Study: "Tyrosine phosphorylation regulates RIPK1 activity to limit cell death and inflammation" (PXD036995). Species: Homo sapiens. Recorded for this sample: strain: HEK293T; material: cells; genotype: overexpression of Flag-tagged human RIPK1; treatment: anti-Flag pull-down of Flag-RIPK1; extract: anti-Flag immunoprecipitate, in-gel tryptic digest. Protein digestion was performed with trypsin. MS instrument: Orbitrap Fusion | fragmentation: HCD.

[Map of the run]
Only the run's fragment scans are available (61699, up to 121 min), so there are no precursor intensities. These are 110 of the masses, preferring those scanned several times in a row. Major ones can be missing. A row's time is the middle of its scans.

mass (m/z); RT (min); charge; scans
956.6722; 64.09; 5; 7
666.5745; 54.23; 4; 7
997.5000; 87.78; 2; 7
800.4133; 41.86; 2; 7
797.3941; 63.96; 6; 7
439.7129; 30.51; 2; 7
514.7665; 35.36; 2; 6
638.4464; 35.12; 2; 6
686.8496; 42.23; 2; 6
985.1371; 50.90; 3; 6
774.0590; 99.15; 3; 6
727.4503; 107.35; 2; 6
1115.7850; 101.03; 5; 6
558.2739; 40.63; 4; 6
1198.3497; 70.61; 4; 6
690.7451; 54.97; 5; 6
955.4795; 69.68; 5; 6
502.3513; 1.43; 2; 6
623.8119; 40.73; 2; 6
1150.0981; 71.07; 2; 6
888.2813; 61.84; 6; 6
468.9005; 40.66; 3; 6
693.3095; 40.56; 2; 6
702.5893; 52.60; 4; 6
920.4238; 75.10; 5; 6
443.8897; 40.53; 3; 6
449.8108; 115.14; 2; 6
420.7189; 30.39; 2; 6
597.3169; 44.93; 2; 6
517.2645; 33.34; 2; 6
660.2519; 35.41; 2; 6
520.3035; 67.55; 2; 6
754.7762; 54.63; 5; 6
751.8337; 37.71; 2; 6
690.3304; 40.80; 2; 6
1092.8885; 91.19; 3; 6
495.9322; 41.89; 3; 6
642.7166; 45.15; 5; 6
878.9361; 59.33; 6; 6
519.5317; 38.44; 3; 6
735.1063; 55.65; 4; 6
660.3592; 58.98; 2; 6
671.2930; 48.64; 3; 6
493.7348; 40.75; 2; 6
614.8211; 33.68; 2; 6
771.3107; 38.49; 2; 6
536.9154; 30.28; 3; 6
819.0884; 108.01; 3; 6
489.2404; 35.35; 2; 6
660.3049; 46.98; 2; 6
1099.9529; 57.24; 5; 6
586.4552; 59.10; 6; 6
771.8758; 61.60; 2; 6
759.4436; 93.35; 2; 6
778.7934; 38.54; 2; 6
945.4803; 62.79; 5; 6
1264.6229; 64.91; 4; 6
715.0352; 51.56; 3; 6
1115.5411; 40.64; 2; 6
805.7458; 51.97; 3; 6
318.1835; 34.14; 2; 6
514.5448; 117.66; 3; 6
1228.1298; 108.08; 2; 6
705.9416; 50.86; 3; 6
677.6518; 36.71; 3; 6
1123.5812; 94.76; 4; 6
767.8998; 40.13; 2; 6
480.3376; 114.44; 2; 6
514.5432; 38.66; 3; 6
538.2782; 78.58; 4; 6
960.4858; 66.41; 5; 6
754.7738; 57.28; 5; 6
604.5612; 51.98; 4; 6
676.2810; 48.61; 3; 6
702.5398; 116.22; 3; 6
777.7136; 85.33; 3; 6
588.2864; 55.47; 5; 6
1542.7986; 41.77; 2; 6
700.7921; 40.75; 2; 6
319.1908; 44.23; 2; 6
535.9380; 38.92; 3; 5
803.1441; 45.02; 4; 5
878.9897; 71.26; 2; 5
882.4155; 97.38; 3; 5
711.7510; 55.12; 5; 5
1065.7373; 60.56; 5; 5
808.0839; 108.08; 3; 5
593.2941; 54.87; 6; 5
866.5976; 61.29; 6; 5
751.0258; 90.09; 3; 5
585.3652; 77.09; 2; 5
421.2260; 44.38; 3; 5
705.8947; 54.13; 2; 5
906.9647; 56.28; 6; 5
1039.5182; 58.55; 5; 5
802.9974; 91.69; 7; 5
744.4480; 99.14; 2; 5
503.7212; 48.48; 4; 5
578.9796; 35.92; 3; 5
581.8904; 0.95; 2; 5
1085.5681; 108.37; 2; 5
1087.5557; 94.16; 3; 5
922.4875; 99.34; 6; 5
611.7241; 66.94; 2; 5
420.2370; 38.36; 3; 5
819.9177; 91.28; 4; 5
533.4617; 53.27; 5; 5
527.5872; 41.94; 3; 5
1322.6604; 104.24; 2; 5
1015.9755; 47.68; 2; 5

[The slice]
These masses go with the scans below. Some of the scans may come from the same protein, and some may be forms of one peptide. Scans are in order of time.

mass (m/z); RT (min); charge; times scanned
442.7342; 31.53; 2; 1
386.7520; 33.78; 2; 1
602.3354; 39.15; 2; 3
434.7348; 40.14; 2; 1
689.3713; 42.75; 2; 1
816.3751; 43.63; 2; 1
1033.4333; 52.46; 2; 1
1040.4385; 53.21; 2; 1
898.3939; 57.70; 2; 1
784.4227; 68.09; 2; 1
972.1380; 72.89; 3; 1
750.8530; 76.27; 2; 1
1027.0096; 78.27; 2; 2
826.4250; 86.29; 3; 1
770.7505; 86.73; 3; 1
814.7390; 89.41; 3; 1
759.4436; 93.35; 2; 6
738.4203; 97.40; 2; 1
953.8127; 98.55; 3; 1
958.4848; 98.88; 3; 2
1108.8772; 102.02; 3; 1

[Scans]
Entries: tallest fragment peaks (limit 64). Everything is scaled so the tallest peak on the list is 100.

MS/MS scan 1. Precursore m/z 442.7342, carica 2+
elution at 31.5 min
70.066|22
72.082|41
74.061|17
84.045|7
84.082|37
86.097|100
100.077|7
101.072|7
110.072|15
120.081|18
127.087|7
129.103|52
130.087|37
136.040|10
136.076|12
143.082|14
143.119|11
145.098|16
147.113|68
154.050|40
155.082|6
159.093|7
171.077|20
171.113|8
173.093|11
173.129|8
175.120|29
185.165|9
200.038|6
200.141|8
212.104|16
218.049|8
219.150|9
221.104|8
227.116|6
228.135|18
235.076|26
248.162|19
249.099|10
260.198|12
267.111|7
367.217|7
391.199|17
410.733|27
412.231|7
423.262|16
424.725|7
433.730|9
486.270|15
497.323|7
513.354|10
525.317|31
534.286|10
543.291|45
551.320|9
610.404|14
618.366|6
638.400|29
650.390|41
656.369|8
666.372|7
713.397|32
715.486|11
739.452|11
Ions assigned: imm. L/I = 86.097, y1 = 147.113, y1-H2O = 129.103, y5 = 650.390, imm. V = 72.082, imm. K-NH3 = 84.082, y1-NH3 = 130.087, precursor-CH4SO^2+ = 410.733, b2 = 235.076, b2-CH4SO = 171.077, VQY internal = 391.199, y3 = 423.262, imm. Y = 136.076, y2 = 260.198, precursor-H2O^2+ = 433.730, y4 = 551.320, imm. Q-NH3 = 84.045, imm. Q = 101.072
Proposed peptides:
- SM(+15.99)VQYLK, probability 0.99
Protein: Isoamyl acetate-hydrolyzing esterase 1 homolog (IAH1, Q2TAA2)

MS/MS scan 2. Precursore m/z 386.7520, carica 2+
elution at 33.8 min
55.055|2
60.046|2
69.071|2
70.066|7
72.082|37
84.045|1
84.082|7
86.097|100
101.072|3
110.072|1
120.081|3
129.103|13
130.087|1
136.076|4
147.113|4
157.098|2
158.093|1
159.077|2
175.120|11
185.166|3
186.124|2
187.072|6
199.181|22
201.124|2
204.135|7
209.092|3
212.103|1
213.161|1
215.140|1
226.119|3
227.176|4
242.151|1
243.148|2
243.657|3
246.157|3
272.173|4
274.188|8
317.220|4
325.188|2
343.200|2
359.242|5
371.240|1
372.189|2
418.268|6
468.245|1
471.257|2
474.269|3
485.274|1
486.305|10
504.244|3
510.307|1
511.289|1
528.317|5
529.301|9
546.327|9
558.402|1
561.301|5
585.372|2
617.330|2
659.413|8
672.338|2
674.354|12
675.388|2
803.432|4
Ions assigned: imm. L/I = 86.097, a2 = 199.181, y1-H2O = 129.103, y5 = 546.327, y5-NH3 = 529.301, y6 = 659.413, y2 = 204.135, imm. K-NH3 = 84.082, y4 = 418.268, y5-H2O = 528.317, y3 = 317.220, b2 = 227.176, y1 = 147.113, imm. Q = 101.072, y2-H2O = 186.124, LQT-H2O internal = 325.188, y4-NH3^2+ = 201.124, LQT internal = 343.200, y1-NH3 = 130.087, imm. Q-NH3 = 84.045, TI internal = 215.140, LQ internal = 242.151
Proposed peptides:
- LLQTIGK, probability 0.99
Protein: Tyrosine-protein kinase CSK (CSK, P41240)
Probable second peptide in the scan: INKELSDLAR (3+, m/z 386.89): y1 = 175.120, y2 = 246.157, y3 = 359.242, y4 = 474.269, b4 = 485.274, y5 = 561.301, y7 = 803.432

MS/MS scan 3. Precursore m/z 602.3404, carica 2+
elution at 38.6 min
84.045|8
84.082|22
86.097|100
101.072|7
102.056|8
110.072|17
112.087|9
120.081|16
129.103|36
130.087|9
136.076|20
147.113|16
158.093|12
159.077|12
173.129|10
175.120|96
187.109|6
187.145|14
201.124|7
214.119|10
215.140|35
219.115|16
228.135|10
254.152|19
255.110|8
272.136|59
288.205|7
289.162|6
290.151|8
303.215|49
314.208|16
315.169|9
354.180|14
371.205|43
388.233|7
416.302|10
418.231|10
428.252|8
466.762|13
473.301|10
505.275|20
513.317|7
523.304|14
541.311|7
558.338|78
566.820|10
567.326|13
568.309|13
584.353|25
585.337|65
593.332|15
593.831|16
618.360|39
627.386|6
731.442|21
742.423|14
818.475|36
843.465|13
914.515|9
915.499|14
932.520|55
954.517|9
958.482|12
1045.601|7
Ions assigned: imm. L/I = 86.097, y1 = 175.120, y8 = 932.520, y2 = 303.215, y5 = 618.360, y7 = 818.475, imm. K-NH3 = 84.082, y6 = 731.442, y4 = 505.275, b3-H2O = 254.152, SLL internal = 314.208, precursor-NH3^2+ = 593.831, precursor-H2O^2+ = 593.332, y8-NH3 = 915.499, y9^2+ = 523.304, b6-H2O = 568.309, y10^2+ 13C = 567.326, y8^2+ = 466.762, b2 = 159.077, y1-NH3 = 158.093, SI-CO internal = 173.129, y10^2+ = 566.820, IN internal = 228.135, SIN internal = 315.169, imm. R-NH3 = 112.087, y8-H2O = 914.515, INSL internal = 428.252, SI internal = 201.124, y9 = 1045.601
Proposed peptides:
- ASINSLLSDKR, probability 0.99
Protein: Copper-transporting ATPase 1 (ATP7A, Q04656)

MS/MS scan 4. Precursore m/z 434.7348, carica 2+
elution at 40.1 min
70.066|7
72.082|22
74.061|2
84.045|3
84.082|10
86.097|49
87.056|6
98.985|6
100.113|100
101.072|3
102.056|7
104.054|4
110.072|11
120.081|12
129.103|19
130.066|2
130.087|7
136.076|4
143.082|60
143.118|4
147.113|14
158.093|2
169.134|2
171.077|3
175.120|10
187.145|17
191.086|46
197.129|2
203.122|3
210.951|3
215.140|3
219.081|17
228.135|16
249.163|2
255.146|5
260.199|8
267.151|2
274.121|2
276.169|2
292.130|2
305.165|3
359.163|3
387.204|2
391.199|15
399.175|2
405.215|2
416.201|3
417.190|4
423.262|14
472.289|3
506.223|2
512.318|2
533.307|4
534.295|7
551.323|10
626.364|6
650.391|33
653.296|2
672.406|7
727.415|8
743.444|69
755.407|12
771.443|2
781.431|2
Relative to scan 1, this peptide measures about 16.00 Da lighter. The peaks in common include that scan's y1, y2, y3, y4 and y5. Moved by the same mass: that scan's b2 to 219.081.
Ions assigned: imm. L/I = 86.097, a2 = 191.086, y5 = 650.391, imm. V = 72.082, y1-H2O = 129.103, b2 = 219.081, VQY internal = 391.199, y3 = 423.262, y1 = 147.113, imm. K-NH3 = 84.082, y4 = 551.323, y2 = 260.199, y4-NH3 = 534.295, y1-NH3 = 130.087, imm. M = 104.054, imm. Y = 136.076, imm. Q-NH3 = 84.045, imm. Q = 101.072, QYL internal = 405.215, y6 = 781.431
Proposed peptides:
- SMVQYLK, probability 0.99
Protein: Isoamyl acetate-hydrolyzing esterase 1 homolog (IAH1, Q2TAA2)

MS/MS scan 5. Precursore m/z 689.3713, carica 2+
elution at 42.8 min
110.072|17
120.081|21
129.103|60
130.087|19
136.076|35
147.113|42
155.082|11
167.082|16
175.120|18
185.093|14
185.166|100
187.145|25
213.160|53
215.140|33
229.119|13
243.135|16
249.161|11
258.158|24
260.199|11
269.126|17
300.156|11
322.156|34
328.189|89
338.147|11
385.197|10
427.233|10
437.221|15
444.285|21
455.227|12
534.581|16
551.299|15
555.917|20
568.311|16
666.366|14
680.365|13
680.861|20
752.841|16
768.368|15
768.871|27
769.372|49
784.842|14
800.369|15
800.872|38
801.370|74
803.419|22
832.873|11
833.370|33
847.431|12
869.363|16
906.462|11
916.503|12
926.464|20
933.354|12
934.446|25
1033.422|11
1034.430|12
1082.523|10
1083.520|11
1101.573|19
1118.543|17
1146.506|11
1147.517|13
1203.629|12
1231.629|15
Ions assigned: y1-H2O = 129.103, y1 = 147.113, imm. F = 120.081, y4 = 444.285, precursor-NH3^2+ = 680.861, y1-NH3 = 130.087, b10 = 1118.543, b11 = 1231.629, precursor-H2O^2+ = 680.365, b7 = 847.431, a11 = 1203.629, y2 = 260.199, b3 = 385.197
Proposed peptides:
- NNRPAFFSPSLK, probability 0.90
Protein: Uncharacterized protein KIAA0930 (KIAA0930, Q6ICG6)

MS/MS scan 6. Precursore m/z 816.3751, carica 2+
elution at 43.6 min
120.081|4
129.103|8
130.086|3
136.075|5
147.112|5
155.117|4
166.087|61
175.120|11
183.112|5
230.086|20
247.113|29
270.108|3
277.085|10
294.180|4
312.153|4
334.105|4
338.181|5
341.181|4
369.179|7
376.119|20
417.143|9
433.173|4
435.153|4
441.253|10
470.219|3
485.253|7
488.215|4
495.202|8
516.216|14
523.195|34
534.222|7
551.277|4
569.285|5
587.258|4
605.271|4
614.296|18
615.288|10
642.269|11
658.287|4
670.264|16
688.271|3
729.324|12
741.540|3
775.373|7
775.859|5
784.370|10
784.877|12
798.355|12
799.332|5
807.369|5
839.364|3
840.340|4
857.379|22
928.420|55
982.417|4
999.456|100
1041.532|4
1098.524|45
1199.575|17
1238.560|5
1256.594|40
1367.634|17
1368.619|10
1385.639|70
Ions assigned: y8 = 999.456, y12 = 1385.639, y7 = 928.420, y9 = 1098.524, y11 = 1256.594, b2 = 247.113, y6 = 857.379, y4 = 614.296, y10 = 1199.575, y12-H2O = 1367.634, b5-H2O = 516.216, y5 = 729.324, y1 = 175.120, b6-H2O = 615.288, M(+15.99)E internal = 277.085, y12-NH3 = 1368.619, y3 = 485.253, b8 = 775.373, b4-CH4SO = 369.179, b5 = 534.222, b2-CH4SO = 183.112, precursor-H2O^2+ = 807.369, y2 = 338.181, imm. Y = 136.075, b4 = 433.173, M(+15.99)EGT internal = 435.153, imm. F = 120.081, y6-H2O = 839.364
Proposed peptides:
- VM(+15.99)EGTVAAQDEFYR, probability 0.99
Protein: Tyrosine-protein kinase CSK (CSK, P41240)

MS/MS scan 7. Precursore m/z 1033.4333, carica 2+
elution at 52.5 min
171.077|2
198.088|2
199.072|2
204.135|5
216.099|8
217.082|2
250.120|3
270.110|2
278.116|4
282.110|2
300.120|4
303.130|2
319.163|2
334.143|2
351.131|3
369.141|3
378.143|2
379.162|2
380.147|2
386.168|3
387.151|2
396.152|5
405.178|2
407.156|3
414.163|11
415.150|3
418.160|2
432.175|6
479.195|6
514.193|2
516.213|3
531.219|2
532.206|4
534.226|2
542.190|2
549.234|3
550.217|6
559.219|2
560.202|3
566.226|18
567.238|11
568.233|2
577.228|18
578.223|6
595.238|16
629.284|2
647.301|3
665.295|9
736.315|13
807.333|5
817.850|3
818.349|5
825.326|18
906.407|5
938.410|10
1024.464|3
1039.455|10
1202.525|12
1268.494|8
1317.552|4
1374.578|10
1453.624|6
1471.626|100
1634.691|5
Ions assigned: y13 = 1471.626, y7 = 825.326, y5 = 566.226, b5-H2O = 577.228, b5 = 595.238, y13^2+ = 736.315, y10 = 1202.525, b4-H2O = 414.163, y9 = 1039.455, y8 = 938.410, y12 = 1374.578, y6 = 665.295, TN internal = 216.099, b4 = 432.175, y13-H2O = 1453.624, y4 = 479.195, y14 = 1634.691, y2 = 204.135, y14^2+ 13C = 818.349, b3-H2O = 300.120, y11 = 1317.552, NY internal = 278.116, y14^2+ = 817.850, NY-CO internal = 250.120, b4-NH3 = 415.150, PGDYTL internal = 647.301, y3 = 319.163, PGD internal = 270.110, TNY internal = 379.162, STN internal = 303.130, b2-H2O = 199.072, TN-H2O internal = 198.088, b2 = 217.082, DYT internal = 380.147
Proposed peptides:
- ESTNYPGDYTLC(+57.02)VSC(+57.02)DGK, probability 0.99
Protein: Tyrosine-protein kinase CSK (CSK, P41240)

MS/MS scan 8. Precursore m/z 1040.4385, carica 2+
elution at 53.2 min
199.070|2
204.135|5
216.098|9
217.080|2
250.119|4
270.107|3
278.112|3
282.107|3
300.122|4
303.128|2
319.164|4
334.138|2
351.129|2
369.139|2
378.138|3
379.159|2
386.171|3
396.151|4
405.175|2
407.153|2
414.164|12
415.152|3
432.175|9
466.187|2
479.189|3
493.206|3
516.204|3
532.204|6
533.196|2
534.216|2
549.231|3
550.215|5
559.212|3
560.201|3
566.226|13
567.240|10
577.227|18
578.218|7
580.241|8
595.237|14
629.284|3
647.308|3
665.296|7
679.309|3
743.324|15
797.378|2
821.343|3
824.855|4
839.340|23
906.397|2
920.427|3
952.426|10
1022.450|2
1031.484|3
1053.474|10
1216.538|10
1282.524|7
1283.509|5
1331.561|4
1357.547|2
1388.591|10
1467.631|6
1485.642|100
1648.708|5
Compared with scan 7, this peptide measures about 14.01 Da heavier. Shared peaks include that scan's b2, b4, b5, y2, y3, y4, y5 and y6. Shifted by that mass: that scan's y7 to 839.340, y8 to 952.426, y9 to 1053.474, y10 to 1216.538, y11 to 1331.561.
Ions assigned: y13 = 1485.642, y7 = 839.340, b5-H2O = 577.227, y13^2+ = 743.324, b5 = 595.237, y5 = 566.226, b4-H2O = 414.164, y10 = 1216.538, y9 = 1053.474, a5 = 567.240, y12 = 1388.591, y8 = 952.426, b4 = 432.175, TN internal = 216.098, y6 = 665.296, y13-H2O = 1467.631, y2 = 204.135, y14 = 1648.708, y11 = 1331.561, y14^2+ = 824.855, NY-CO internal = 250.119, y3 = 319.164, b3-H2O = 300.122, PGDYTL internal = 647.308, NY internal = 278.112, PGD internal = 270.107, y4 = 479.189, b2 = 217.080, b2-H2O = 199.070
Proposed peptides:
- ESTNYPGDYTLC(+71.04)VSC(+57.02)DGK, probability 0.90
Protein: Tyrosine-protein kinase CSK (CSK, P41240)

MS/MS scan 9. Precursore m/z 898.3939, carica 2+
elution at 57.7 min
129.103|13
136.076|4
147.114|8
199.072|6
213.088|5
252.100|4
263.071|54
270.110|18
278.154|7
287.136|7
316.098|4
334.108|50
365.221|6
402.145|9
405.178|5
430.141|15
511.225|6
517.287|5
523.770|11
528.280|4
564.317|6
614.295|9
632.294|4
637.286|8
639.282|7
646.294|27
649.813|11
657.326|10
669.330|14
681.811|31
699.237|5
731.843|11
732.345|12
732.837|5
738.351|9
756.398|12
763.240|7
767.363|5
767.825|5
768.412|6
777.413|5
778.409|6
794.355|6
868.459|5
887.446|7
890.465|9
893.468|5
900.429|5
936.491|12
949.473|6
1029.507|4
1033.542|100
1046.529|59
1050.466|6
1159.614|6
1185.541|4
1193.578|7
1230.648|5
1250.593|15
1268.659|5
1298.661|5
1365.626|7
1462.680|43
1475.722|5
Ions assigned: y9 = 1033.542, b2 = 263.071, b3 = 334.108, y13 = 1462.680, b3-CH4SO = 270.110, PDGC(+57.02) internal = 430.141, y11 = 1250.593, y5 = 669.330, y1-H2O = 129.103, y13^2+ 13C = 732.345, y8 = 936.491, y13^2+ = 731.843, PPAVYE internal = 657.326, y1 = 147.114, b7 = 763.240, y12 = 1365.626, y2 = 278.154, y10 = 1193.578, b2-CH4SO = 199.072, PPAV internal = 365.221, y14^2+ = 767.363, PD internal = 213.088, b3-H2O = 316.098, imm. Y = 136.076
Proposed peptides:
- M(+15.99)DAPDGC(+57.02)PPAVYEVMK, probability 0.99
Protein: Tyrosine-protein kinase CSK (CSK, P41240)

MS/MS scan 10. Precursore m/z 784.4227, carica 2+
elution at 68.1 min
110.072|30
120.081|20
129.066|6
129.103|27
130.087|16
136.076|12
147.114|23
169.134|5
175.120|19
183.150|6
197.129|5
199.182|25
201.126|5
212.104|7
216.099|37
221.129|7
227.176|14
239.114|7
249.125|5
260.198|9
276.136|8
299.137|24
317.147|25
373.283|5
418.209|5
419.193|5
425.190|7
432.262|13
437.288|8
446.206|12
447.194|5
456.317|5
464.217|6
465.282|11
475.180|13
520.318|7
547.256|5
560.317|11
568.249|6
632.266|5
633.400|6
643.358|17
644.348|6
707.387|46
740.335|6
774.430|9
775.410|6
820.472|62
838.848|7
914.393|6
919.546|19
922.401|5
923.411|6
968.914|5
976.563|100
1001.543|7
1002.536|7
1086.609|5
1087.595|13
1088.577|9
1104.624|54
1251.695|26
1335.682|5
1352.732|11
Ions assigned: y9 = 976.563, y7 = 820.472, y10 = 1104.624, y6 = 707.387, b2 = 216.099, y11 = 1251.695, b3 = 317.147, b3-H2O = 299.137, imm. F = 120.081, y1 = 175.120, y8 = 919.546, y10-NH3 = 1087.595, y4 = 432.262, b4-H2O = 446.206, y12 = 1352.732, y5 = 560.317, FQ internal = 276.136, TF-CO internal = 221.129, precursor-H2O^2+ = 775.410, b4 = 464.217, b6-NH3 = 632.266, TF internal = 249.125, SI internal = 201.126, b4-NH3 = 447.194, y10-H2O = 1086.609
Proposed peptides:
- TNTFQGVIFQGSIR, probability 0.99
Protein: Uncharacterized protein KIAA0930 (KIAA0930, Q6ICG6)

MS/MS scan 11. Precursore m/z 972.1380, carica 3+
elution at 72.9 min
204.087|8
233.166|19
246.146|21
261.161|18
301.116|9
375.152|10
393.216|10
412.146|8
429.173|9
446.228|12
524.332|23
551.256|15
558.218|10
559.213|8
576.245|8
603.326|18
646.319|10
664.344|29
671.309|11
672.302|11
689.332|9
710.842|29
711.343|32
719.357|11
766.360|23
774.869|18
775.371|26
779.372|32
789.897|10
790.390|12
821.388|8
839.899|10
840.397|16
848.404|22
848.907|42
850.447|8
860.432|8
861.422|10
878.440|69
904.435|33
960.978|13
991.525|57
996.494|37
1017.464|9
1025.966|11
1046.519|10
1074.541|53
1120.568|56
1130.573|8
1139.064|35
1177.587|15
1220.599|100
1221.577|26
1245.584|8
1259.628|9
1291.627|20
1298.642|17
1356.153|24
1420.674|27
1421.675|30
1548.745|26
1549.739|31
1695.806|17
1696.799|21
Ions assigned: nothing assigned
Proposed peptides: no peptide assigned

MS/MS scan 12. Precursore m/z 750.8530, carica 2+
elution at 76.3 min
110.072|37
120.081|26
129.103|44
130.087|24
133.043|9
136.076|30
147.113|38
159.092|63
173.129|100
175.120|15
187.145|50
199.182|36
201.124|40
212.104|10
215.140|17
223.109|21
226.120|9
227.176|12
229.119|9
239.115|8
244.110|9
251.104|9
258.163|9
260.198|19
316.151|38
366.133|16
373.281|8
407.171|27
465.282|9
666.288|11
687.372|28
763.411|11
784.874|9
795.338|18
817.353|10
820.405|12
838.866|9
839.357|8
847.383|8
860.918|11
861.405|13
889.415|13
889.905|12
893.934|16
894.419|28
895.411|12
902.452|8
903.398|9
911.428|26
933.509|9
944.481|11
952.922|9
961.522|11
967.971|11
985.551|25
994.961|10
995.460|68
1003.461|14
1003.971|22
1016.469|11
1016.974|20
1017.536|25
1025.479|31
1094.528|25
Ions assigned: y8 = 995.460, imm. W = 159.092, y1-H2O = 129.103, y1 = 147.113, imm. Y = 136.076, y7 = 894.419, b3 = 407.171, y9 = 1094.528, y1-NH3 = 130.087, y2 = 260.198, y6 = 795.338, y5 = 666.288, imm. C(cam) = 133.043
Proposed peptides:
- YGWVTVEC(+57.02)DMLK, probability 0.99
Protein: Zinc finger C3HC-type protein 1 (ZC3HC1, Q86WB0)

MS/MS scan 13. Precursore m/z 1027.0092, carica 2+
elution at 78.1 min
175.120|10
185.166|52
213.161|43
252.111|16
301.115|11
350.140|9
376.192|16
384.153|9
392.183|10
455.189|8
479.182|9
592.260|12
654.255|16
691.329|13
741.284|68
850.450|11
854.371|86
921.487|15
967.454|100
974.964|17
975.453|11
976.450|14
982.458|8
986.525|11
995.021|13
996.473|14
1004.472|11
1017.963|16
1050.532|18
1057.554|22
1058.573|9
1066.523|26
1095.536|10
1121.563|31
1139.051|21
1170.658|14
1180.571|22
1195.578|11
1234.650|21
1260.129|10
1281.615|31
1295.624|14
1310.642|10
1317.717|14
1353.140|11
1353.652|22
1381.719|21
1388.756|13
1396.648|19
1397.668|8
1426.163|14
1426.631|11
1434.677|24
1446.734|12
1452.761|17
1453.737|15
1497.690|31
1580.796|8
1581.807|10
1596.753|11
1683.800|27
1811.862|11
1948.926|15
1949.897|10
Ions assigned: y10 = 1121.563, y12 = 1381.719, y11 = 1234.650, y9 = 1050.532, y13 = 1452.761, y8 = 921.487, y12-CH4SO = 1317.717, y11-CH4SO = 1170.658, y13-CH4SO = 1388.756, y7 = 850.450, y9-CH4SO = 986.525, b3 = 301.115, y1 = 175.120, b4-H2O = 384.153, b5-H2O = 455.189
Proposed peptides:
- NDATAQAFLAEASVM(+15.99)TQLR, probability 0.90
Protein: Tyrosine-protein kinase CSK (CSK, P41240)

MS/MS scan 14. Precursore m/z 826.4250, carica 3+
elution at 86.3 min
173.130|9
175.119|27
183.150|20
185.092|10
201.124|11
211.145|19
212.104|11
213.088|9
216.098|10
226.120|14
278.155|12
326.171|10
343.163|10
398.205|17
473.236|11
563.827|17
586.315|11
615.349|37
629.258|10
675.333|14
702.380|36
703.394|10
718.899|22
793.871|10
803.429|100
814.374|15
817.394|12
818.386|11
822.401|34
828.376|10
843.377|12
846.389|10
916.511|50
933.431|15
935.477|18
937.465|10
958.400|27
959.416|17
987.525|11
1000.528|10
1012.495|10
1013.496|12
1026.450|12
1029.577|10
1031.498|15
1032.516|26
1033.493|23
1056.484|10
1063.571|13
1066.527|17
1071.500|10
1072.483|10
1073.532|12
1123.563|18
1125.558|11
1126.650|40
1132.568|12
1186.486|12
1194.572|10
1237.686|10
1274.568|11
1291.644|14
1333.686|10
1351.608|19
Ions assigned: y7 = 803.429, y8 = 916.511, y10 = 1126.650, y5 = 615.349, y6 = 702.380, y1 = 175.119, b13 = 1351.608, y10^2+ = 563.827, DPL internal = 326.171, b11-NH3 = 1056.484, b9-NH3 = 828.376
Proposed peptides:
- VSLANSN(+0.98)GTVEYDPLLTSPETLR, probability 0.70
- VSLAN(+0.98)SNGTVEYDPLLTSPETLR, probability 0.10
Same sequence; the site is what is uncertain.
Protein: Copper-transporting ATPase 1 (ATP7A, Q04656), if the peptide is right

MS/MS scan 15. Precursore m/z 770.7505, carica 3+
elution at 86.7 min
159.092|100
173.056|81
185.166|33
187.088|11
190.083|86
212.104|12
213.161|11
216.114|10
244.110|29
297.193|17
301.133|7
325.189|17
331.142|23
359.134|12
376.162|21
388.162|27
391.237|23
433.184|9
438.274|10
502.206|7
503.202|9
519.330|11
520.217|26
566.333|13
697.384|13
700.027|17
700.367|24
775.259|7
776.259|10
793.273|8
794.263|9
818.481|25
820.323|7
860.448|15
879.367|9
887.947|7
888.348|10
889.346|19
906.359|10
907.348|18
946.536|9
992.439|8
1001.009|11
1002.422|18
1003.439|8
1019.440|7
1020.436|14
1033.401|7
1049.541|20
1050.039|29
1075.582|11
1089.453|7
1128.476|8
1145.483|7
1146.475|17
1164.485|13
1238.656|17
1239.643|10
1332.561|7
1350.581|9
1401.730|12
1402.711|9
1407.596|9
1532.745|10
Ions assigned: a2 = 185.166, y18^2+ 13C = 1050.039, y7 = 818.481, y18^3+ 13C = 700.367, y3 = 391.237, y18^2+ = 1049.541, y10 = 1238.656, y18^3+ = 700.027, y11 = 1401.730, y9 = 1075.582, y4 = 519.330, y17^2+ = 1001.009, b2 = 213.161, y12 = 1532.745, y8 = 946.536
Proposed peptides:
- VLPGGILQMYYEQGLEKPFK, probability 0.99
Protein: Stonin-1 (STON1, Q9Y6Q2)

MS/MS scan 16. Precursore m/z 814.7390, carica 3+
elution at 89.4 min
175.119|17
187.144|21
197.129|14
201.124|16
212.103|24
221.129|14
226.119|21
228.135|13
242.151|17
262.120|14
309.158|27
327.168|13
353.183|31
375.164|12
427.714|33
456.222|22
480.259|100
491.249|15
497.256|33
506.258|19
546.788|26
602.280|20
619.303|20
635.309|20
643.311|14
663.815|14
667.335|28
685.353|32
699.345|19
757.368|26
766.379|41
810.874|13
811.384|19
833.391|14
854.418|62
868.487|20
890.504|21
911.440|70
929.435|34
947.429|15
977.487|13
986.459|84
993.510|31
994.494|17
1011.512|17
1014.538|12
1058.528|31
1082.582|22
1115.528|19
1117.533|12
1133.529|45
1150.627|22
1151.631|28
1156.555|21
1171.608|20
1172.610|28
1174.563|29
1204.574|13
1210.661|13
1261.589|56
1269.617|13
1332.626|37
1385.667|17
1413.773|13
Ions assigned: y8 = 986.459, y11 = 1261.589, y9 = 1133.529, y6 = 766.379, y12 = 1332.626, y7 = 929.435, b6 = 685.353, b3-NH3 = 353.183, b9-H2O = 993.510, PQT-H2O internal = 309.158, y7-H2O^2+ = 456.222, PQ internal = 226.119, y5-NH3 = 602.280, y5 = 619.303, y9-H2O = 1115.528, b2 = 242.151, b9-NH3 = 994.494, b9 = 1011.512, LS internal = 201.124, y4 = 491.249, VAG internal = 228.135, y10 = 1204.574, PQT internal = 327.168
Proposed peptides:
- QLQLSDPQTVAGAFGYFQQDTK, probability 0.99
Protein: Lysophospholipid acyltransferase LPCAT4 (LPCAT4, Q643R3)

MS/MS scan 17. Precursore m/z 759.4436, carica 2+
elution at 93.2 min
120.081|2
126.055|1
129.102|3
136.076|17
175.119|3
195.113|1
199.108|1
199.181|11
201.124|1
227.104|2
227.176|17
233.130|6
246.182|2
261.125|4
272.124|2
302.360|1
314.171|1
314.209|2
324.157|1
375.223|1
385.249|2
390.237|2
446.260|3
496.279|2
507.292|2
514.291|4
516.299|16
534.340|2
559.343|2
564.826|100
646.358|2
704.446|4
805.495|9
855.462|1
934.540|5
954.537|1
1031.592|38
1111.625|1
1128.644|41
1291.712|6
Ions assigned: y10^2+ = 564.826, y10 = 1128.644, y9 = 1031.592, b2 = 227.176, imm. Y = 136.076, y9^2+ = 516.299, a2 = 199.181, y7 = 805.495, YP-CO internal = 233.130, y11 = 1291.712, y8 = 934.540, YP internal = 261.125, y6 = 704.446, y1 = 175.119, y9-H2O^2+ = 507.292, y4 = 534.340, PE internal = 227.104, imm. F = 120.081, b3 = 390.237, y11^2+ = 646.358, y10-NH3 = 1111.625, PPE internal = 324.157, PP internal = 195.113, PE-CO internal = 199.108
Proposed peptides:
- LLYPPETGLFLVR, probability 0.99
Protein: Tyrosine-protein kinase CSK (CSK, P41240)

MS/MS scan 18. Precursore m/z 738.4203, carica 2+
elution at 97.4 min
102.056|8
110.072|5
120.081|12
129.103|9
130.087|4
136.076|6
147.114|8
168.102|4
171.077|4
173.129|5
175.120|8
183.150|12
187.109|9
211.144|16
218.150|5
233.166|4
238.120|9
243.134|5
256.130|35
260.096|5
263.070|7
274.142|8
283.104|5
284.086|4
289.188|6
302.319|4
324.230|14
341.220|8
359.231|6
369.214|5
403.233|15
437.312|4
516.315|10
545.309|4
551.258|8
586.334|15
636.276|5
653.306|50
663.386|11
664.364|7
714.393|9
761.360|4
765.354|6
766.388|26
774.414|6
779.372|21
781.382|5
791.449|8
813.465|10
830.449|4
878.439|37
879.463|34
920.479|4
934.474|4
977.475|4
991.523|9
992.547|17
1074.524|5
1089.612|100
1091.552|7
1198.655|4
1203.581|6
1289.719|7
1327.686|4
Ions assigned: y8 = 1089.612, y4 = 653.306, b3-H2O = 256.130, y6 = 879.463, y5 = 766.388, y7 = 992.547, LP internal = 211.144, LPL internal = 324.230, LP-CO internal = 183.150, b2 = 187.109, b3 = 274.142, y1 = 175.120, y10 = 1289.719, imm. Y = 136.076, b4-H2O = 369.214, y4-NH3 = 636.276, LPLL internal = 437.312, y8^2+ = 545.309
Proposed peptides:
- VSSLPLLLPYW(+31.99)R, probability 0.85
Protein: Isoamyl acetate-hydrolyzing esterase 1 homolog (IAH1, Q2TAA2)

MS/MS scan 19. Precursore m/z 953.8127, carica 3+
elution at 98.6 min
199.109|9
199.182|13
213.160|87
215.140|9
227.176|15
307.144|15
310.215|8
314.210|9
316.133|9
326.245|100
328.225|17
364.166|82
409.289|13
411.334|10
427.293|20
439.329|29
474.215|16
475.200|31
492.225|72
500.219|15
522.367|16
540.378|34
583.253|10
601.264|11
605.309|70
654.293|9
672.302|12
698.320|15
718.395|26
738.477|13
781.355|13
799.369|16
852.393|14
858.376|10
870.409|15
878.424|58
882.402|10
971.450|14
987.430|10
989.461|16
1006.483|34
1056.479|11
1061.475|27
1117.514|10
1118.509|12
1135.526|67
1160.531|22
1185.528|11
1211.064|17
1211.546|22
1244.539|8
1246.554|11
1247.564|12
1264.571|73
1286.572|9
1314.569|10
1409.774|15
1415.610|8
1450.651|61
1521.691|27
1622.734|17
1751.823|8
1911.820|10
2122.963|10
Ions assigned: b3 = 326.245, b2 = 213.160, y3 = 364.166, y10 = 1264.571, y4 = 492.225, y5 = 605.309, y9 = 1135.526, y11 = 1450.651, y7 = 878.424, b5 = 540.378, y8 = 1006.483, y4-NH3 = 475.200, b4 = 439.329, y12 = 1521.691, y17^2+ = 1061.475, y6 = 718.395, y19^2+ = 1160.531, LIT internal = 328.225, y13 = 1622.734, y4-H2O = 474.215, b5-H2O = 522.367, y8-NH3 = 989.461, y2 = 307.144, IL internal = 227.176, PTPLC(+57.02)E internal = 698.320, b13 = 1409.774, PLC(+57.02)E internal = 500.219, b7 = 738.477, IL-CO internal = 199.182, PLC(+57.02)ETA internal = 672.302, y9-NH3 = 1118.509, y10-H2O 13C = 1247.564, y10-H2O = 1246.554, PLC(+57.02)ET internal = 601.264, y15 = 1911.820, a4 = 411.334, y9-H2O = 1117.514, TP internal = 199.109, IT internal = 215.140, WE internal = 316.133, LIT-H2O internal = 310.215
Proposed peptides:
- VILITPTPLC(+57.02)ETAWEEQC(+57.02)IIQGC(+57.02)K, probability 0.99
Protein: Isoamyl acetate-hydrolyzing esterase 1 homolog (IAH1, Q2TAA2)

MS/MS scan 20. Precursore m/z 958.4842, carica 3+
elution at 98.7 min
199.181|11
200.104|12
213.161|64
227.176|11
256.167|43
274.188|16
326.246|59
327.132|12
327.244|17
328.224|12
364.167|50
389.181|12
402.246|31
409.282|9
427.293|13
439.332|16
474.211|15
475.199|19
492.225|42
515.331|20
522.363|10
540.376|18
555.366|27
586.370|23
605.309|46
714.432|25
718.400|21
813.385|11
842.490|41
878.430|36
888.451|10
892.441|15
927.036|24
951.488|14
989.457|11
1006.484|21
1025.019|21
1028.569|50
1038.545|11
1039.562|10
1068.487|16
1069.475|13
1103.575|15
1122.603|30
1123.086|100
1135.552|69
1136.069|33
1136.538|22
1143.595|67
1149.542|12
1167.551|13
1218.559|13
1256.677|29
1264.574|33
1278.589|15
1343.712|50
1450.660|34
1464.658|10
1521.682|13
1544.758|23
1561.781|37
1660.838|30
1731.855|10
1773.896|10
Relative to scan 19, this peptide measures about 14.01 Da heavier. Recurring here: that scan's b4, b5, y3, y4, y5, y6, y7 and y8. Moved by the same mass, divided by the ion's charge: that scan's y9 to 1149.542, y10 to 1278.589, y11 to 1464.658, y17^2+ to 1068.487, y19^2+ to 1167.551.
Ions assigned: b2 = 213.161, b3 = 326.246, y3 = 364.167, y5 = 605.309, y4 = 492.225, y7 = 878.430, y8 = 1006.484, y6 = 718.400, y4-NH3 = 475.199, b5 = 540.376, b4 = 439.332, y17^2+ = 1068.487, y10 = 1278.589, y19^2+ = 1167.551, LIT internal = 328.224, y9 = 1149.542, y8-NH3 = 989.457, b5-H2O = 522.363, y11 = 1464.658
Proposed peptides:
- VILITPTPLC(+57.02)ETAWEE(+14.02)QC(+57.02)IIQGC(+57.02)K, probability 0.55
- VILITPTPLC(+57.02)E(+14.02)TAWEEQC(+57.02)IIQGC(+57.02)K, probability 0.30
Same sequence; the site is what is uncertain.
Protein: Isoamyl acetate-hydrolyzing esterase 1 homolog (IAH1, Q2TAA2)

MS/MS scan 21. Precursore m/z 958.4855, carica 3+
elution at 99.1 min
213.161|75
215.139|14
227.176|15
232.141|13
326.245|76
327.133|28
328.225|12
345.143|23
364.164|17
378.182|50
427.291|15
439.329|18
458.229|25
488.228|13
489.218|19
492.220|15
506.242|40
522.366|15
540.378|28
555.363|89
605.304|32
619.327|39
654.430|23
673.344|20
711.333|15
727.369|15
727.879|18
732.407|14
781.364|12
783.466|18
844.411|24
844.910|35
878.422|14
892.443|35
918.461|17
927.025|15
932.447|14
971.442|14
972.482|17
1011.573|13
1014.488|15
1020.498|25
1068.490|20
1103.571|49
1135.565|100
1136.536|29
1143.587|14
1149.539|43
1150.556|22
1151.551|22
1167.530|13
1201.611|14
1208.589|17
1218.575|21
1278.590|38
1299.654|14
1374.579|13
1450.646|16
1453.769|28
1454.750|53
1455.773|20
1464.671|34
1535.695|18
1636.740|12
Against scan 19, this peptide measures about 14.02 Da heavier. Shared peaks include that scan's b2, b3, b4 and b5. Shifted by that mass: that scan's y3 to 378.182, y4 to 506.242, y5 to 619.327, y6 to 732.407, y7 to 892.443.
Ions assigned: b3 = 326.245, b2 = 213.161, y3 = 378.182, y9 = 1149.539, y4 = 506.242, y5 = 619.327, y10 = 1278.590, y7 = 892.443, y11 = 1464.671, b5 = 540.378, y8 = 1020.498, y17^2+ = 1068.490, y4-NH3 = 489.218, b4 = 439.329, y12 = 1535.695, b5-H2O = 522.366, y6 = 732.407, y19^2+ = 1167.530, y4-H2O = 488.228, y13 = 1636.740, LIT internal = 328.225
Proposed peptides:
- VILITPTPLC(+57.02)ETAWEEQC(+57.02)IIQGC(+71.04)K, probability 0.75
Protein: Isoamyl acetate-hydrolyzing esterase 1 homolog (IAH1, Q2TAA2), if the peptide is right

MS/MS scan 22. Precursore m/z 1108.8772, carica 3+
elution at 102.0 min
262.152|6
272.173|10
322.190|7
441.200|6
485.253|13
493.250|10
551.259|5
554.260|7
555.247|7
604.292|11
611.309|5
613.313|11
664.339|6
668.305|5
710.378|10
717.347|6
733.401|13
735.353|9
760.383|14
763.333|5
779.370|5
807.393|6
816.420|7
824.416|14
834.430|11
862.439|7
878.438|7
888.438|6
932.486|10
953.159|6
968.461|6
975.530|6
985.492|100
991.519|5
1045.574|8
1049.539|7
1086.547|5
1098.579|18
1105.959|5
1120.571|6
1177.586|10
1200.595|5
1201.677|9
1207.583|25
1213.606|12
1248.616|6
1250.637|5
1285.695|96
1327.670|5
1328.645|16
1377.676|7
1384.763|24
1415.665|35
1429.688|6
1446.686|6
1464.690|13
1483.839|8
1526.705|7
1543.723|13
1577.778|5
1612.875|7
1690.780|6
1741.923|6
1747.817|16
Ions assigned: y7 = 985.492, y11 = 1415.665, y8 = 1098.579, y14 = 1747.817, y10 = 1328.645, y5 = 760.383, b8 = 824.416, y3 = 485.253, b14 = 1464.690, y12 = 1543.723, y9 = 1213.606, y4 = 613.313, y7^2+ = 493.250, b11 = 1177.586, b7 = 710.378, y2 = 322.190, PDEVN internal = 555.247, b13 = 1377.676, PQQAE internal = 554.260, y12-NH3 = 1526.705, b10 = 1049.539, PDEV internal = 441.200, b8-NH3 = 807.393, b14-H2O = 1446.686, y6 = 888.438, y7-NH3 = 968.461, b12 = 1248.616, y13 = 1690.780, b6 = 611.309, b15 = 1577.778
Proposed peptides:
- VGLPDEVNPQQAESLGFQSDDLPQFQYFR, probability 0.99
Protein: Stonin-1 (STON1, Q9Y6Q2)
Probable second peptide in the scan: TLYVEEVVPNVIEPSFGLGR (2+, m/z 1109.60): y7 = 733.401, b7 = 834.430, y9 = 975.530, y12 = 1285.695, y13 = 1384.763, y14 = 1483.839, y15 = 1612.875, y16 = 1741.923

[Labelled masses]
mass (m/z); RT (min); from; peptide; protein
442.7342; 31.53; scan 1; SM(+15.99)VQYLK; IAH1
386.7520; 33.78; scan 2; LLQTIGK; CSK
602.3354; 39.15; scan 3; ASINSLLSDKR; ATP7A
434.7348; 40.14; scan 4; SMVQYLK; IAH1
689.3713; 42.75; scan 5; NNRPAFFSPSLK; KIAA0930
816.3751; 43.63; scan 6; VM(+15.99)EGTVAAQDEFYR; CSK
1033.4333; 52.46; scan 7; ESTNYPGDYTLC(+57.02)VSC(+57.02)DGK; CSK
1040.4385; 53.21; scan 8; ESTNYPGDYTLC(+71.04)VSC(+57.02)DGK; CSK
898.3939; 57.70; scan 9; M(+15.99)DAPDGC(+57.02)PPAVYEVMK; CSK
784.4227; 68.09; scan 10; TNTFQGVIFQGSIR; KIAA0930
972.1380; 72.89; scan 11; unlabelled; -
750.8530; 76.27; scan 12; YGWVTVEC(+57.02)DMLK; ZC3HC1
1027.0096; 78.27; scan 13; NDATAQAFLAEASVM(+15.99)TQLR; CSK
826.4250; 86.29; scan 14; VSLANSN(+0.98)GTVEYDPLLTSPETLR (uncertain); ATP7A, if the peptide is right
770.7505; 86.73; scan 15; VLPGGILQMYYEQGLEKPFK; STON1
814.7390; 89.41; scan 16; QLQLSDPQTVAGAFGYFQQDTK; LPCAT4
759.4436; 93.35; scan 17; LLYPPETGLFLVR; CSK
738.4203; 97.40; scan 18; VSSLPLLLPYW(+31.99)R; IAH1
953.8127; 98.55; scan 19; VILITPTPLC(+57.02)ETAWEEQC(+57.02)IIQGC(+57.02)K; IAH1
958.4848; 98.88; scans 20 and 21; VILITPTPLC(+57.02)ETAWEEQC(+57.02)IIQGC(+71.04)K (uncertain); IAH1, if the peptide is right
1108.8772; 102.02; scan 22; VGLPDEVNPQQAESLGFQSDDLPQFQYFR; STON1

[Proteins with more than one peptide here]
- Scans 1, 4, 18, 19 and 20: 3 peptides of Isoamyl acetate-hydrolyzing esterase 1 homolog (IAH1, Q2TAA2). These scans cover residues 113-119, 128-151 and 220-231 of its 248 residues. Scan 21 may belong here too.
- Scans 2, 6, 7, 8, 9, 13 and 17: 6 peptides of Tyrosine-protein kinase CSK (CSK, P41240). These scans cover residues 95-125, 172-185, 197-203, 226-244 and 405-420 of its 450 residues.
- Scans 5 and 10: 2 peptides of Uncharacterized protein KIAA0930 (KIAA0930, Q6ICG6). These scans cover residues 195-208 and 297-308 of its 404 residues.
- Scans 15 and 22: 2 peptides of Stonin-1 (STON1, Q9Y6Q2). These scans cover residues 149-177 and 301-320 of its 735 residues.